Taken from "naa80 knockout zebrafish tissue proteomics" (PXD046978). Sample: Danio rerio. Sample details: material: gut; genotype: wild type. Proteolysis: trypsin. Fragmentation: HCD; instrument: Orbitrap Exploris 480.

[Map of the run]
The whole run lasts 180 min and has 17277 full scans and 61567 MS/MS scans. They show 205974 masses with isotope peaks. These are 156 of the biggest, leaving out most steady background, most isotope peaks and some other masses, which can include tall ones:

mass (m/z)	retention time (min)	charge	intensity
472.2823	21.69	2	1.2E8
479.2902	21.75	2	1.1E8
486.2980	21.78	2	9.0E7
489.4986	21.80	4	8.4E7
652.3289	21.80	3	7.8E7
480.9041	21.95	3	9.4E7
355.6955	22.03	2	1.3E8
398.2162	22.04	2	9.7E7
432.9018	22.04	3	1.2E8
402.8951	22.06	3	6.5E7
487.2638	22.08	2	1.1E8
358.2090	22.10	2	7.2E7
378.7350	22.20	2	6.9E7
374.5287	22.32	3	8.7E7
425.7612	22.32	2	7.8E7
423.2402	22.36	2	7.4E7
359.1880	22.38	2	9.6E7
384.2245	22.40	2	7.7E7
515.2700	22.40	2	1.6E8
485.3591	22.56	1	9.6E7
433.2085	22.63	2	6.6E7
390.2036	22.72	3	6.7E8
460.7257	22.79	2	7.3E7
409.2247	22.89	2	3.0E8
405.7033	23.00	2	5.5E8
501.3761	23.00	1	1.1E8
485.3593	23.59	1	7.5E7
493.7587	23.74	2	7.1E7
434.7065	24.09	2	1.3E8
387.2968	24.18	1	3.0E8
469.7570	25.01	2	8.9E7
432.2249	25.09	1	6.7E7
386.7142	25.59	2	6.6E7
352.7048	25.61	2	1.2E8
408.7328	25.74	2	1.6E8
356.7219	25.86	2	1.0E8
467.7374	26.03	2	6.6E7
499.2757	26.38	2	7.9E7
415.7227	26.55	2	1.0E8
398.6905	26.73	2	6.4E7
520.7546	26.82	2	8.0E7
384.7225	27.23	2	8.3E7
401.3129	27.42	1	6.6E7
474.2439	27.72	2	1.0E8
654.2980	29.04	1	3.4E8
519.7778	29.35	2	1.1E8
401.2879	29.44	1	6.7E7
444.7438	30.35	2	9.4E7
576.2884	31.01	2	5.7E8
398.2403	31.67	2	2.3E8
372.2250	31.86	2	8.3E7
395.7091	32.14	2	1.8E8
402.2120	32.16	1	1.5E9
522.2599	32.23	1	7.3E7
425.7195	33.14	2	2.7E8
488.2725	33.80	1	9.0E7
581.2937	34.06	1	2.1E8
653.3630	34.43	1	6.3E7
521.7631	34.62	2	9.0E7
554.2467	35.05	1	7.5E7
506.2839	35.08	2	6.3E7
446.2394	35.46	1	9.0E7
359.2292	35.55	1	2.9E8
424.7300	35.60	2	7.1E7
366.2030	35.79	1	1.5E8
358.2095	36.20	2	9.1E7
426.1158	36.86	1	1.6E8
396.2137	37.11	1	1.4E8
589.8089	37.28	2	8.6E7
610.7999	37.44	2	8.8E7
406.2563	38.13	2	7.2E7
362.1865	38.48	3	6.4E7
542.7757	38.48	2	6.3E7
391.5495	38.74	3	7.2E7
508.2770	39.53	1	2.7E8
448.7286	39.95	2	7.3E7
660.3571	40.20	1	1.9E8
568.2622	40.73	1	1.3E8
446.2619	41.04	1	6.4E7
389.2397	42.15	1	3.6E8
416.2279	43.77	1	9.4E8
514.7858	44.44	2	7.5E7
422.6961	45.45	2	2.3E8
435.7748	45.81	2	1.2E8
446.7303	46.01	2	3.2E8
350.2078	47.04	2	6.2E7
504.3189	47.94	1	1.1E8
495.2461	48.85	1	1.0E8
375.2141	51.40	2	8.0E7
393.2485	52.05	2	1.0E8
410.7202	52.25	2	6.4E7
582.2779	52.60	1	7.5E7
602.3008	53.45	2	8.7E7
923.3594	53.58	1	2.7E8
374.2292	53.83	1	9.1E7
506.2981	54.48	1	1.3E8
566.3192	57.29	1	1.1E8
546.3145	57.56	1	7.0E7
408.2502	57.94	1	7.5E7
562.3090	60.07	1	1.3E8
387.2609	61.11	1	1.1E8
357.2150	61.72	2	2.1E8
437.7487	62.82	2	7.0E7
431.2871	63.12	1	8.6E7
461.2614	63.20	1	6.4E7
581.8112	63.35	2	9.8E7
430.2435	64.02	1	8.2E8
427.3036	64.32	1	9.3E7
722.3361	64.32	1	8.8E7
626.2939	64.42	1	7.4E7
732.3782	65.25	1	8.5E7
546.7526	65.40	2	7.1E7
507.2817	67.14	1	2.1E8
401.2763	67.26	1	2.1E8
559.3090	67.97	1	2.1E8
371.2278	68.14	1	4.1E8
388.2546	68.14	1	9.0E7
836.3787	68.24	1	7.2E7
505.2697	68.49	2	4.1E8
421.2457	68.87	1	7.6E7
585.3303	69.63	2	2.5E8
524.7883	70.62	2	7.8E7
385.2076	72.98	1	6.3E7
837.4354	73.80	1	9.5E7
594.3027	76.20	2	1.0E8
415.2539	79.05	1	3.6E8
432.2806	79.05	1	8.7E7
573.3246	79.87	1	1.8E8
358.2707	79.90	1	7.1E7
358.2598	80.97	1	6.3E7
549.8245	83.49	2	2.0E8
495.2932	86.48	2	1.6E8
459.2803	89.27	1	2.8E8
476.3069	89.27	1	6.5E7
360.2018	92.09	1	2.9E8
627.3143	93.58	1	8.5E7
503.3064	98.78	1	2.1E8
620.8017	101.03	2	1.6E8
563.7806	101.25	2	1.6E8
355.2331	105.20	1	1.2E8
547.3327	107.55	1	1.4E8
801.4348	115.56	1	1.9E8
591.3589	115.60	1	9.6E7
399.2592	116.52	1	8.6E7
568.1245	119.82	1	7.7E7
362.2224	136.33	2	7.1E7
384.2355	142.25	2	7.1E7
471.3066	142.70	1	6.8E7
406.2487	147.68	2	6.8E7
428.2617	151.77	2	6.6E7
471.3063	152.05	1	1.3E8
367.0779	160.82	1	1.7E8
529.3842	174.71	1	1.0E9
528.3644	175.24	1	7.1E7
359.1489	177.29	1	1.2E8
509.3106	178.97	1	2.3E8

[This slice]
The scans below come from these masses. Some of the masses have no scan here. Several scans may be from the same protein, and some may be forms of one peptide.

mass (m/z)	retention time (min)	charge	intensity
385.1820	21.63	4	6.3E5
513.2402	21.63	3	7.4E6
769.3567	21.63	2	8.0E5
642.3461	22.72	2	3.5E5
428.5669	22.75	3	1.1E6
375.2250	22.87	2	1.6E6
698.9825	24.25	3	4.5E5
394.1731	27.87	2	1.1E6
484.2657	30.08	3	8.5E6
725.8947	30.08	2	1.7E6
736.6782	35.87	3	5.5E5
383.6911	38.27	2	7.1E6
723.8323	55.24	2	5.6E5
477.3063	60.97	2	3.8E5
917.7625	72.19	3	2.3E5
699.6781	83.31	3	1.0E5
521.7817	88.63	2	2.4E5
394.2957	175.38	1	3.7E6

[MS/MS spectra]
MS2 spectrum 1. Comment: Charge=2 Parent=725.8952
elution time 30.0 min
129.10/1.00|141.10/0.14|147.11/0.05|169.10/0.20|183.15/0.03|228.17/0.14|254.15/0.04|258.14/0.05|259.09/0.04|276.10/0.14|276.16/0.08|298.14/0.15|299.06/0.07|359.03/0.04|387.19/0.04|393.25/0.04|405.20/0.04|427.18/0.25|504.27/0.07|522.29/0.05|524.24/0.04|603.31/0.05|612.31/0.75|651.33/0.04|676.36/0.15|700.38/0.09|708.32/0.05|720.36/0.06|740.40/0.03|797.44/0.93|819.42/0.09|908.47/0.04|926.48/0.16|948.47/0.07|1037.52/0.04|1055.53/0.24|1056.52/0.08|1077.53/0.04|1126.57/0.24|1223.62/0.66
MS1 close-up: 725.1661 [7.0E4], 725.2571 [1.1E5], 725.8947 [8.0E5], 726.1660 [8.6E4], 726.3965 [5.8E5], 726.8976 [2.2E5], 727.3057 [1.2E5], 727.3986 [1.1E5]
Fragment matches:
* 147.11 = y1+ +K
* 276.16 = y2+ +E
* 405.20 = y3+ +E
* 504.27 = y4+ +V
* 700.38 = y6+ +PV
* 797.44 = y7+ +P
* 926.48 = y8+ +E
* 1055.53 = y9+ +E
* 1126.57 = y10+ +A
* 1223.62 = y11+ +P
* 612.31 = y11++
* 676.36 = y12++ +K
* 228.17 = b2+ +VK
* 129.10 = y1-H2O+
* 258.14 = y2-H2O+
* 387.19 = y3-H2O+
* 908.47 = y8-H2O+
* 1037.52 = y9-H2O+
* 603.31 = y11-H2O++
* 141.10 = int. PA-CO
* 169.10 = int. PA
* 259.09 = int. EE
* 298.14 = int. PAE
* 393.25 = int. PPVV
* 427.18 = int. PAEE
* 522.29 = int. PPVVE
* 524.24 = int. PAEEP
* 651.33 = int. PPVVEE
Peptide candidates:
* VKPAEEPPVVEEK (99%)

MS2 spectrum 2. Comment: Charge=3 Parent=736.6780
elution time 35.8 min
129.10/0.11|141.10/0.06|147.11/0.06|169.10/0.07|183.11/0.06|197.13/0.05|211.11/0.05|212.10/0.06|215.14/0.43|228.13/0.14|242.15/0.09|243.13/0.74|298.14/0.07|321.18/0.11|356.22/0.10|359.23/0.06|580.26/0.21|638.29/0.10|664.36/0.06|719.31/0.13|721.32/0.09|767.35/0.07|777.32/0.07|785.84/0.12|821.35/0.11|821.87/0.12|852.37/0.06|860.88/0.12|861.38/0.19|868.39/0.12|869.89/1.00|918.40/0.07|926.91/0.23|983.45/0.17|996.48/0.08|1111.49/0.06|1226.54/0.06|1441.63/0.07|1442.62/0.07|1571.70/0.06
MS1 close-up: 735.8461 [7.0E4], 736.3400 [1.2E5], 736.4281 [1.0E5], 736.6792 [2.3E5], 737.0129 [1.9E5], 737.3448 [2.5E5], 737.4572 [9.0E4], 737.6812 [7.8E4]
Fragment matches:
* 147.11 = y1+ +K
* 321.18 = y3+ +SS
* 638.29 = y6+ +STE
* 767.35 = y7+ +E
* 868.39 = y8+ +T
* 996.48 = y9+ +K
* 1111.49 = y10+ +D
* 1226.54 = y11+ +D
* 1441.63 = y13+ +NT
* 721.32 = y13++
* 785.84 = y14++ +E
* 821.35 = y15++ +A
* 869.89 = y16++ +P
* 926.91 = y17++ +N
* 983.45 = y18++ +L
* 243.13 = b2+ +LE
* 356.22 = b3+ +L
* 129.10 = y1-H2O+
* 777.32 = y14-NH3++
* 860.88 = y16-H2O++
* 861.38 = y16-NH3++
* 918.40 = y17-NH3++
* 215.14 = a2+
* 141.10 = int. PA-CO
* 169.10 = int. PA
* 212.10 = int. NP
* 228.13 = int. LN
* 298.14 = int. PAE
* 1442.62 = y13+ isotope
Peptide candidates:
* LELNPAENTDDKTESTESSK (99%)

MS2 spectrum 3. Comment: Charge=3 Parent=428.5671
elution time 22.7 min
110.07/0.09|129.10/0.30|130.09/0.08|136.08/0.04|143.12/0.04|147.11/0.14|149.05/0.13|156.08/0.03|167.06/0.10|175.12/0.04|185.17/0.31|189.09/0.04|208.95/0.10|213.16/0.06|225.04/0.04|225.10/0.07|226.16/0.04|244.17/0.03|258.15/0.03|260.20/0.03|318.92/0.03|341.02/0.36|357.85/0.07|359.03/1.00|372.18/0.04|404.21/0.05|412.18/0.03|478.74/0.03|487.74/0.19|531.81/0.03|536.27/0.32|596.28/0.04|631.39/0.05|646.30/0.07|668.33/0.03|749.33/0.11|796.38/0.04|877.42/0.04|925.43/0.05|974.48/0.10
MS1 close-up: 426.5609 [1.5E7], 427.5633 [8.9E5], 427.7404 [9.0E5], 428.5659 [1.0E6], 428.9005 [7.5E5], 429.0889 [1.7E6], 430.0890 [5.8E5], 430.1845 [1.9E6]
Fragment matches:
* 147.11 = y1+ +K
* 404.21 = y4+ +GAE
* 749.33 = y7+ +TED
* 877.42 = y8+ +K
* 974.48 = y9+ +P
* 487.74 = y9++
* 536.27 = y10++ +P
* 357.85 = y10+++
* 213.16 = b2+ +VI
* 129.10 = y1-H2O+
* 130.09 = y1-NH3+
* 258.15 = y2-H2O+
* 478.74 = y9-H2O++
* 185.17 = a2+
* 668.33 = int. PPKTED
Peptide candidates:
* VIPPKTEDGAEK (99%)

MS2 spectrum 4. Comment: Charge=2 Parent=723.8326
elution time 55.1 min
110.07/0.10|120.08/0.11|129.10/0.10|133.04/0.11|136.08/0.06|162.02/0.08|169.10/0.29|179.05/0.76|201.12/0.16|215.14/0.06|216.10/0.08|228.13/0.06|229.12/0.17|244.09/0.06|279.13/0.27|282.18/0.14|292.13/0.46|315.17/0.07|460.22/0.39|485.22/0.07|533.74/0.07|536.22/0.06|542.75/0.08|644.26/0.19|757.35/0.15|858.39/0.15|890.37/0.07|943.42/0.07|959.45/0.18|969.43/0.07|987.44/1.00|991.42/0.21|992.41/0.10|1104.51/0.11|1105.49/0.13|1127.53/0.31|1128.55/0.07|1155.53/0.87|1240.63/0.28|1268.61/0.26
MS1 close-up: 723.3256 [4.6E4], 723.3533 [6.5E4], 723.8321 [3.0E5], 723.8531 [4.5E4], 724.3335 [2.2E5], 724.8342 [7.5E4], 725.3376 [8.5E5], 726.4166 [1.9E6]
Fragment matches:
* 179.05 = y1+ +C(+57.02)
* 292.13 = y2+ +I
* 460.22 = y4+ +PA
* 244.09 = b3+ +AGD
* 644.26 = b6+ +RED
* 757.35 = b7+ +I
* 858.39 = b8+ +T
* 987.44 = b9+ +E
* 542.75 = b10++ +P
* 1155.53 = b11+ +A
* 1268.61 = b12+ +I
* 969.43 = b9-H2O+
* 485.22 = b9-H2O++
* 533.74 = b10-H2O++
* 216.10 = a3+
* 959.45 = a9+
* 1127.53 = a11+
* 1240.63 = a12+
* 169.10 = int. PA
* 201.12 = int. DI-CO
* 215.14 = int. IT
* 229.12 = int. DI
* 282.18 = int. PAI
* 133.04 = immonium C(cam)
Peptide candidates:
* AGDREDITEPAIC(+57.02) (99%)

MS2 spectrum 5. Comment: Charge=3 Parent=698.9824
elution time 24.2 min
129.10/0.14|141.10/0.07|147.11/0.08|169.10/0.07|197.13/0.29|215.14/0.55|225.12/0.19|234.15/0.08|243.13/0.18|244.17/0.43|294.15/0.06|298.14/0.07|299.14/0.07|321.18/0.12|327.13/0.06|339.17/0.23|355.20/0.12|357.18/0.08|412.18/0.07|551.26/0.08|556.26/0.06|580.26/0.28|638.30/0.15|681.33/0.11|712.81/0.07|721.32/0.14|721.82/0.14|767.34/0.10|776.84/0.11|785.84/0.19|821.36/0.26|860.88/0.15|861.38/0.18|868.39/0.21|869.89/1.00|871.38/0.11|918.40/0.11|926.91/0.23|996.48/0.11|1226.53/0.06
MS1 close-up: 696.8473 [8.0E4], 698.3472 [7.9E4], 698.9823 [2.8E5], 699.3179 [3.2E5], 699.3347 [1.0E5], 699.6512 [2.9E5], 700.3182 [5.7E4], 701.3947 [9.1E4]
Compared with scan 2, this peptide measures about 113.09 Da lighter. Shared peaks include that scan's y8+, y9+, y11+, y13++, y14++, y15++, y16++ and y17++. Shifted by that mass: that scan's b3+ to 243.13 (b2+ here).
Fragment matches:
* 147.11 = y1+ +K
* 234.15 = y2+ +S
* 321.18 = y3+ +S
* 638.30 = y6+ +STE
* 767.34 = y7+ +E
* 868.39 = y8+ +T
* 996.48 = y9+ +K
* 556.26 = y10++ +D
* 1226.53 = y11+ +D
* 721.32 = y13++ +NT
* 785.84 = y14++ +E
* 821.36 = y15++ +A
* 869.89 = y16++ +P
* 580.26 = y16+++
* 926.91 = y17++ +N
* 243.13 = b2+ +EL
* 357.18 = b3+ +N
* 129.10 = y1-H2O+
* 712.81 = y13-NH3++
* 776.84 = y14-H2O++
* 860.88 = y16-H2O++
* 861.38 = y16-NH3++
* 918.40 = y17-NH3++
* 225.12 = b2-H2O+
* 339.17 = b3-H2O+
* 215.14 = a2+
* 141.10 = int. PA-CO
* 169.10 = int. PA
* 298.14 = int. PAE
* 412.18 = int. NPAE
* 721.82 = y13++ isotope
Peptide candidates:
* ELNPAENTDDKTESTESSK (99%)

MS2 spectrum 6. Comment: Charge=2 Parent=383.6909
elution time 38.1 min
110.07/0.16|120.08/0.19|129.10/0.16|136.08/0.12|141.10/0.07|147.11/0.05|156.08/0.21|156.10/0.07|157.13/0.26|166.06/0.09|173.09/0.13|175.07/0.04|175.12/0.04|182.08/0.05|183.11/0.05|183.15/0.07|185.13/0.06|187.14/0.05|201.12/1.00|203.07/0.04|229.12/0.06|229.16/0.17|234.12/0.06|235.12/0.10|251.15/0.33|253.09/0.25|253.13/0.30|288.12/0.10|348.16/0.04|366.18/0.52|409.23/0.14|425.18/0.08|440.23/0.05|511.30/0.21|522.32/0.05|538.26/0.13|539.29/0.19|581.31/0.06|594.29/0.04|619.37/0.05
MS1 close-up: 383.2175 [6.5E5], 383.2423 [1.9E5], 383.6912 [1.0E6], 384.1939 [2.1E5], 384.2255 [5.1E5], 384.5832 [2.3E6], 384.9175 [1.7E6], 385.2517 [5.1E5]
Fragment matches:
* 173.09 = y2+ +PG
* 288.12 = y3+ +D
* 425.18 = y4+ +H
* 538.26 = y5+ +I
* 229.12 = b2+ +DI
* 594.29 = b5+ +IHD
* 201.12 = a2+
* 366.18 = int. IHD
* 110.07 = immonium H
Peptide candidates:
* DIIHDPG (60%)

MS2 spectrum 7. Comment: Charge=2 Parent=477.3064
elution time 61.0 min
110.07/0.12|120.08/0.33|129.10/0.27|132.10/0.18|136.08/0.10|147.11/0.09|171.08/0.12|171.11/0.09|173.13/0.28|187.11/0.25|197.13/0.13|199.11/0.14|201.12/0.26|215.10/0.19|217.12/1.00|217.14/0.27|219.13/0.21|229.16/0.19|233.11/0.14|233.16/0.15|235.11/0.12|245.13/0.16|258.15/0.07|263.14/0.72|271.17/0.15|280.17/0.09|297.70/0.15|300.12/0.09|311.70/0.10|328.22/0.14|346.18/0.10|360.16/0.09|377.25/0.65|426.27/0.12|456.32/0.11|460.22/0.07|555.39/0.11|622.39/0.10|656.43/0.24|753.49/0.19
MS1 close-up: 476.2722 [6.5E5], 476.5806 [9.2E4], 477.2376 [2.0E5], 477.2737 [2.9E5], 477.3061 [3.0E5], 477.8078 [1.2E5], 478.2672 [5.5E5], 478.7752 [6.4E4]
Fragment matches:
* 132.10 = y1+ +L
* 328.22 = y3+ +PV
* 456.32 = y4+ +K
* 555.39 = y5+ +V
* 656.43 = y6+ +T
* 753.49 = y7+ +P
* 377.25 = y7++
* 201.12 = b2+ +LS
* 280.17 = b3-H2O+
* 173.13 = a2+
* 426.27 = int. PTVK
* 622.39 = int. PTVKPV
Peptide candidates:
* LSPTVKPVL (99%)

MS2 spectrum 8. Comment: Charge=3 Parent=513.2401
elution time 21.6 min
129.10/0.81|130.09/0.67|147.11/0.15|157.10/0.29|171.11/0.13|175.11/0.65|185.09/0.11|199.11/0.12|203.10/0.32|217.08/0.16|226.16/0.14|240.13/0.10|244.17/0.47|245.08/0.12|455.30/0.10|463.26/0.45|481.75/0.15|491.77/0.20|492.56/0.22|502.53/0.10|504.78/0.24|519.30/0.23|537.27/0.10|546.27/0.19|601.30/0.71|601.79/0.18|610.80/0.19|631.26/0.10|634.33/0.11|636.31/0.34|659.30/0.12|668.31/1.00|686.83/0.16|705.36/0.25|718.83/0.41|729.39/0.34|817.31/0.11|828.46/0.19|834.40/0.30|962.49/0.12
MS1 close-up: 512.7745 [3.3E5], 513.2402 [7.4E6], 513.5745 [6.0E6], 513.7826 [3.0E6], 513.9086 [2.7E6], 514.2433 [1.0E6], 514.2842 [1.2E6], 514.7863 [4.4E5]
Fragment matches:
* 147.11 = y1+ +K
* 244.17 = y2+ +P
* 519.30 = y4+ +M(+15.99)K
* 634.33 = y5+ +D
* 705.36 = y6+ +A
* 834.40 = y7+ +E
* 962.49 = y8+ +K
* 481.75 = y8++
* 546.27 = y9++ +E
* 610.80 = y10++ +E
* 668.31 = y11++ +D
* 718.83 = y12++ +T
* 203.10 = b2+ +TT
* 129.10 = y1-H2O+
* 130.09 = y1-NH3+
* 226.16 = y2-H2O+
* 455.30 = y4-CH4SO+
* 537.27 = y9-H2O++
* 601.79 = y10-H2O++
* 636.31 = y11-CH4SO++
* 659.30 = y11-H2O++
* 686.83 = y12-CH4SO++
* 185.09 = b2-H2O+
* 175.11 = a2+
* 217.08 = int. TD
* 245.08 = int. DE
Peptide candidates:
* TTDEEKEADM(+15.99)KPK (99%)

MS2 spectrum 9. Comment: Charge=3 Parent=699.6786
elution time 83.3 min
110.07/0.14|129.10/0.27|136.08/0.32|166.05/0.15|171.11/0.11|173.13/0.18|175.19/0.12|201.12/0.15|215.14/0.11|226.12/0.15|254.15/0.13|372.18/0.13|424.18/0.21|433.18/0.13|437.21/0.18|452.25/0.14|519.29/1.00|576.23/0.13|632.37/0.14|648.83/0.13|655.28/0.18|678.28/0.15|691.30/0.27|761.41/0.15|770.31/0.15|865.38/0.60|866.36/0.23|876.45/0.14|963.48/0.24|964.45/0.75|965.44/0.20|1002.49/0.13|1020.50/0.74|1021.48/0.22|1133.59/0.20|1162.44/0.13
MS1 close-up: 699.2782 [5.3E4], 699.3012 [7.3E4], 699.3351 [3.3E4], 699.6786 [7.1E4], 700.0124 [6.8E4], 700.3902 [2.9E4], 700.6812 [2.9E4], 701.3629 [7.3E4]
Fragment matches:
* 519.29 = y5+
* 632.37 = y6+ +L
* 761.41 = y7+ +E
* 876.45 = y8+ +D
* 963.48 = y9+ +S
* 1020.50 = y10+ +G
* 1133.59 = y11+ +I
* 865.38 = b8+
* 964.45 = b9+ +V
* 129.10 = y1-H2O+
* 1002.49 = y10-H2O+
* 576.23 = b5-NH3+
* 424.18 = b8-H2O++
* 171.11 = int. IG
* 136.08 = immonium Y
Peptide candidates:
* KYDADQSGVIGSDELPGAFK (90%)

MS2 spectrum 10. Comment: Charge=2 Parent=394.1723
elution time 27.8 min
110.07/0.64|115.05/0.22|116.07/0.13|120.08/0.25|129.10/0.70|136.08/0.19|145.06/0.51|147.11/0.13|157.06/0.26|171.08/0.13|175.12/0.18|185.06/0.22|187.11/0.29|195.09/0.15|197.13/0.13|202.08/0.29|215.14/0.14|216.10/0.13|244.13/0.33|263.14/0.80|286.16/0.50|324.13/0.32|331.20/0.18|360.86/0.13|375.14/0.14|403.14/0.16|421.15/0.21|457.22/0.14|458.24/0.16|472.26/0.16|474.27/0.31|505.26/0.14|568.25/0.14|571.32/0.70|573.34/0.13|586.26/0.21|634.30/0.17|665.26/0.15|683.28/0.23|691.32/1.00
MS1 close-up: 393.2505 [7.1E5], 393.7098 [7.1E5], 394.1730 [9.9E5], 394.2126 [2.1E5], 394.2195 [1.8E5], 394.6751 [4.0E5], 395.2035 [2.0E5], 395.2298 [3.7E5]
Fragment matches:
* 263.14 = y2+ +PF
* 457.22 = y4+ +GH
* 586.26 = y5+ +E
* 202.08 = b2+ +SN
* 568.25 = y5-H2O+
* 683.28 = y6-NH3+
* 185.06 = b2-NH3+
* 324.13 = int. EGH
* 110.07 = immonium H
* 120.08 = immonium F
Peptide candidates:
* SNEGHPF (95%)

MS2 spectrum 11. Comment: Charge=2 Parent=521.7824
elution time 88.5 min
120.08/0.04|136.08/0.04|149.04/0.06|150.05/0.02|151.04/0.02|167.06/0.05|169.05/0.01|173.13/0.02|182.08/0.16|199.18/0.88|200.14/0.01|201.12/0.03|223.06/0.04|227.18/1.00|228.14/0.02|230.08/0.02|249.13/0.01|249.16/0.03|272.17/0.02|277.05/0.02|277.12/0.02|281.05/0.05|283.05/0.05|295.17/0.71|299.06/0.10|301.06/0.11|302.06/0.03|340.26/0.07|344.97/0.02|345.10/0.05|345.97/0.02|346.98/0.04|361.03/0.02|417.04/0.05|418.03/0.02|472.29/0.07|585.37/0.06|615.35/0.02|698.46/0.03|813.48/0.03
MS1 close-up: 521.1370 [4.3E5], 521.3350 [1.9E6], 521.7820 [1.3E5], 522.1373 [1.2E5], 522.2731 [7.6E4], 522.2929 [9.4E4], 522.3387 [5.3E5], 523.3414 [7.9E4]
Fragment matches:
* 272.17 = y2+ +PR
* 472.29 = y4+ +SL
* 585.37 = y5+ +I
* 698.46 = y6+ +L
* 813.48 = y7+ +D
* 230.08 = b2+ +DN
* 345.10 = b3+ +D
* 228.14 = y4-NH3++
Peptide candidates:
* DNDLISLPR (90%)

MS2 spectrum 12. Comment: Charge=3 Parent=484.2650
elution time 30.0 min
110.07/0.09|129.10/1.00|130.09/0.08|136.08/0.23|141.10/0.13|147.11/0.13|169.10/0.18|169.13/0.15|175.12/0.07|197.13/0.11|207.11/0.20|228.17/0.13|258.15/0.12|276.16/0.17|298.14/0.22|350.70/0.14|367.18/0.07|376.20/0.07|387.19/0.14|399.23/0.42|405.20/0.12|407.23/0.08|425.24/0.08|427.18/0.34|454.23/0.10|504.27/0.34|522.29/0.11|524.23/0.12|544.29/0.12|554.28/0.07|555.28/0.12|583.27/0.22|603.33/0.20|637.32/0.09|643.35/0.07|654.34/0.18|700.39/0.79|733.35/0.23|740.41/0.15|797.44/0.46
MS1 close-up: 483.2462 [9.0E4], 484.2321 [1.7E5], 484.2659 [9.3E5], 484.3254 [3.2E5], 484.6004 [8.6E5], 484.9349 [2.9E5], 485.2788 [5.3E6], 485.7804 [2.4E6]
Same neutral mass as scan 1, in a different charge state and at about the same time. Recurring here: that scan's b2+, y1+, y2+, y3+, y4+, y6+ and y7+.
Fragment matches:
* 147.11 = y1+ +K
* 276.16 = y2+ +E
* 405.20 = y3+ +E
* 504.27 = y4+ +V
* 603.33 = y5+ +V
* 700.39 = y6+ +P
* 350.70 = y6++
* 797.44 = y7+ +P
* 399.23 = y7++
* 228.17 = b2+ +VK
* 654.34 = b6+
* 376.20 = b7++ +P
* 129.10 = y1-H2O+
* 130.09 = y1-NH3+
* 258.15 = y2-H2O+
* 387.19 = y3-H2O+
* 637.32 = b6-NH3+
* 141.10 = int. PA-CO
* 169.10 = int. PA
* 169.13 = int. PV-CO
* 197.13 = int. PV
* 298.14 = int. PAE
* 425.24 = int. PVVE
* 427.18 = int. PAEE
* 522.29 = int. PPVVE
* 524.23 = int. PAEEP
* 554.28 = int. PVVEE
Peptide candidates:
* VKPAEEPPVVEEK (99%)

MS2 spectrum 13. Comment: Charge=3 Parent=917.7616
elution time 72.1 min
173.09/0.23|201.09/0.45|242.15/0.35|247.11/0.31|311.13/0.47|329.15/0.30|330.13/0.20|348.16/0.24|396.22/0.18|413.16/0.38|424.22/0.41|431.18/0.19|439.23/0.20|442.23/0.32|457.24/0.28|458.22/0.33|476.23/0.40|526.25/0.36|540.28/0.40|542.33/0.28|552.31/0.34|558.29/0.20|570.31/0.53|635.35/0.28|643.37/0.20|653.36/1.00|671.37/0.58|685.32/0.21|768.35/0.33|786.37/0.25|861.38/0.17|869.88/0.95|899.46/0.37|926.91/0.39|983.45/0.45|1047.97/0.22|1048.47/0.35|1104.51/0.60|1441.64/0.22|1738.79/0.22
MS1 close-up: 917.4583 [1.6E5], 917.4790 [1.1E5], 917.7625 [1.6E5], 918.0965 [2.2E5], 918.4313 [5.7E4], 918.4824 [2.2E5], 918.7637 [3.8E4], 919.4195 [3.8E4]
Relative to scan 2, this peptide measures about 543.25 Da heavier. The peaks in common include scan 2's y13+, y16++, y17++ and y18++.
Fragment matches:
* 1441.64 = y13+
* 1738.79 = y16+ +PAE
* 869.88 = y16++
* 926.91 = y17++ +N
* 983.45 = y18++ +L
* 1047.97 = y19++ +E
* 1104.51 = y20++ +L
* 201.09 = b2+ +AE
* 330.13 = b3+ +E
* 431.18 = b4+ +T
* 861.38 = y16-NH3++
* 413.16 = b4-H2O+
* 526.25 = b5-H2O+
* 173.09 = a2+
* 396.22 = int. LNPA
* 1048.47 = y19++ isotope
Peptide candidates:
* AEETILELNPAENTDDKTESTESSK (90%)

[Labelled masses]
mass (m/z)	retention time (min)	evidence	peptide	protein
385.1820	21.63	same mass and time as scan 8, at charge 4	TTDEEKEADM(+15.99)KPK	hyou1
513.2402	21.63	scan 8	TTDEEKEADM(+15.99)KPK	hyou1
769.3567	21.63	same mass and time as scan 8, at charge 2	TTDEEKEADM(+15.99)KPK	hyou1
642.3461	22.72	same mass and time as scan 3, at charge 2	VIPPKTEDGAEK	hyou1
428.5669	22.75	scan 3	VIPPKTEDGAEK	hyou1
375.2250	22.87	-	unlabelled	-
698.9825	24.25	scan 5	ELNPAENTDDKTESTESSK	hyou1
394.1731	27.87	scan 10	SNEGHPF	rtn3
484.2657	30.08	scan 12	VKPAEEPPVVEEK	hyou1
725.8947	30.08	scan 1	VKPAEEPPVVEEK	hyou1
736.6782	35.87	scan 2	LELNPAENTDDKTESTESSK	hyou1
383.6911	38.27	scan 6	DIIHDPG (uncertain)	rpl8, if the peptide is right
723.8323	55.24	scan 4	AGDREDITEPAIC(+57.02)	ctnnb1
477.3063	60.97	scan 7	LSPTVKPVL	hyou1
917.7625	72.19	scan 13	AEETILELNPAENTDDKTESTESSK	hyou1
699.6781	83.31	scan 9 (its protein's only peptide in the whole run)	KYDADQSGVIGSDELPGAFK	capns1b (rests on one peptide)
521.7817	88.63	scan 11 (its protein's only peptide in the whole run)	DNDLISLPR	rsu1 (rests on one peptide)
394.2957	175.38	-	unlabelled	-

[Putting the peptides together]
- Scans 1, 2, 3, 5, 7, 8, 12 and 13: 7 peptides of Hypoxia up-regulated protein 1 (hyou1, Q7ZUW2). These scans cover residues 657-669, 859-867 and 922-971 of its 980 residues.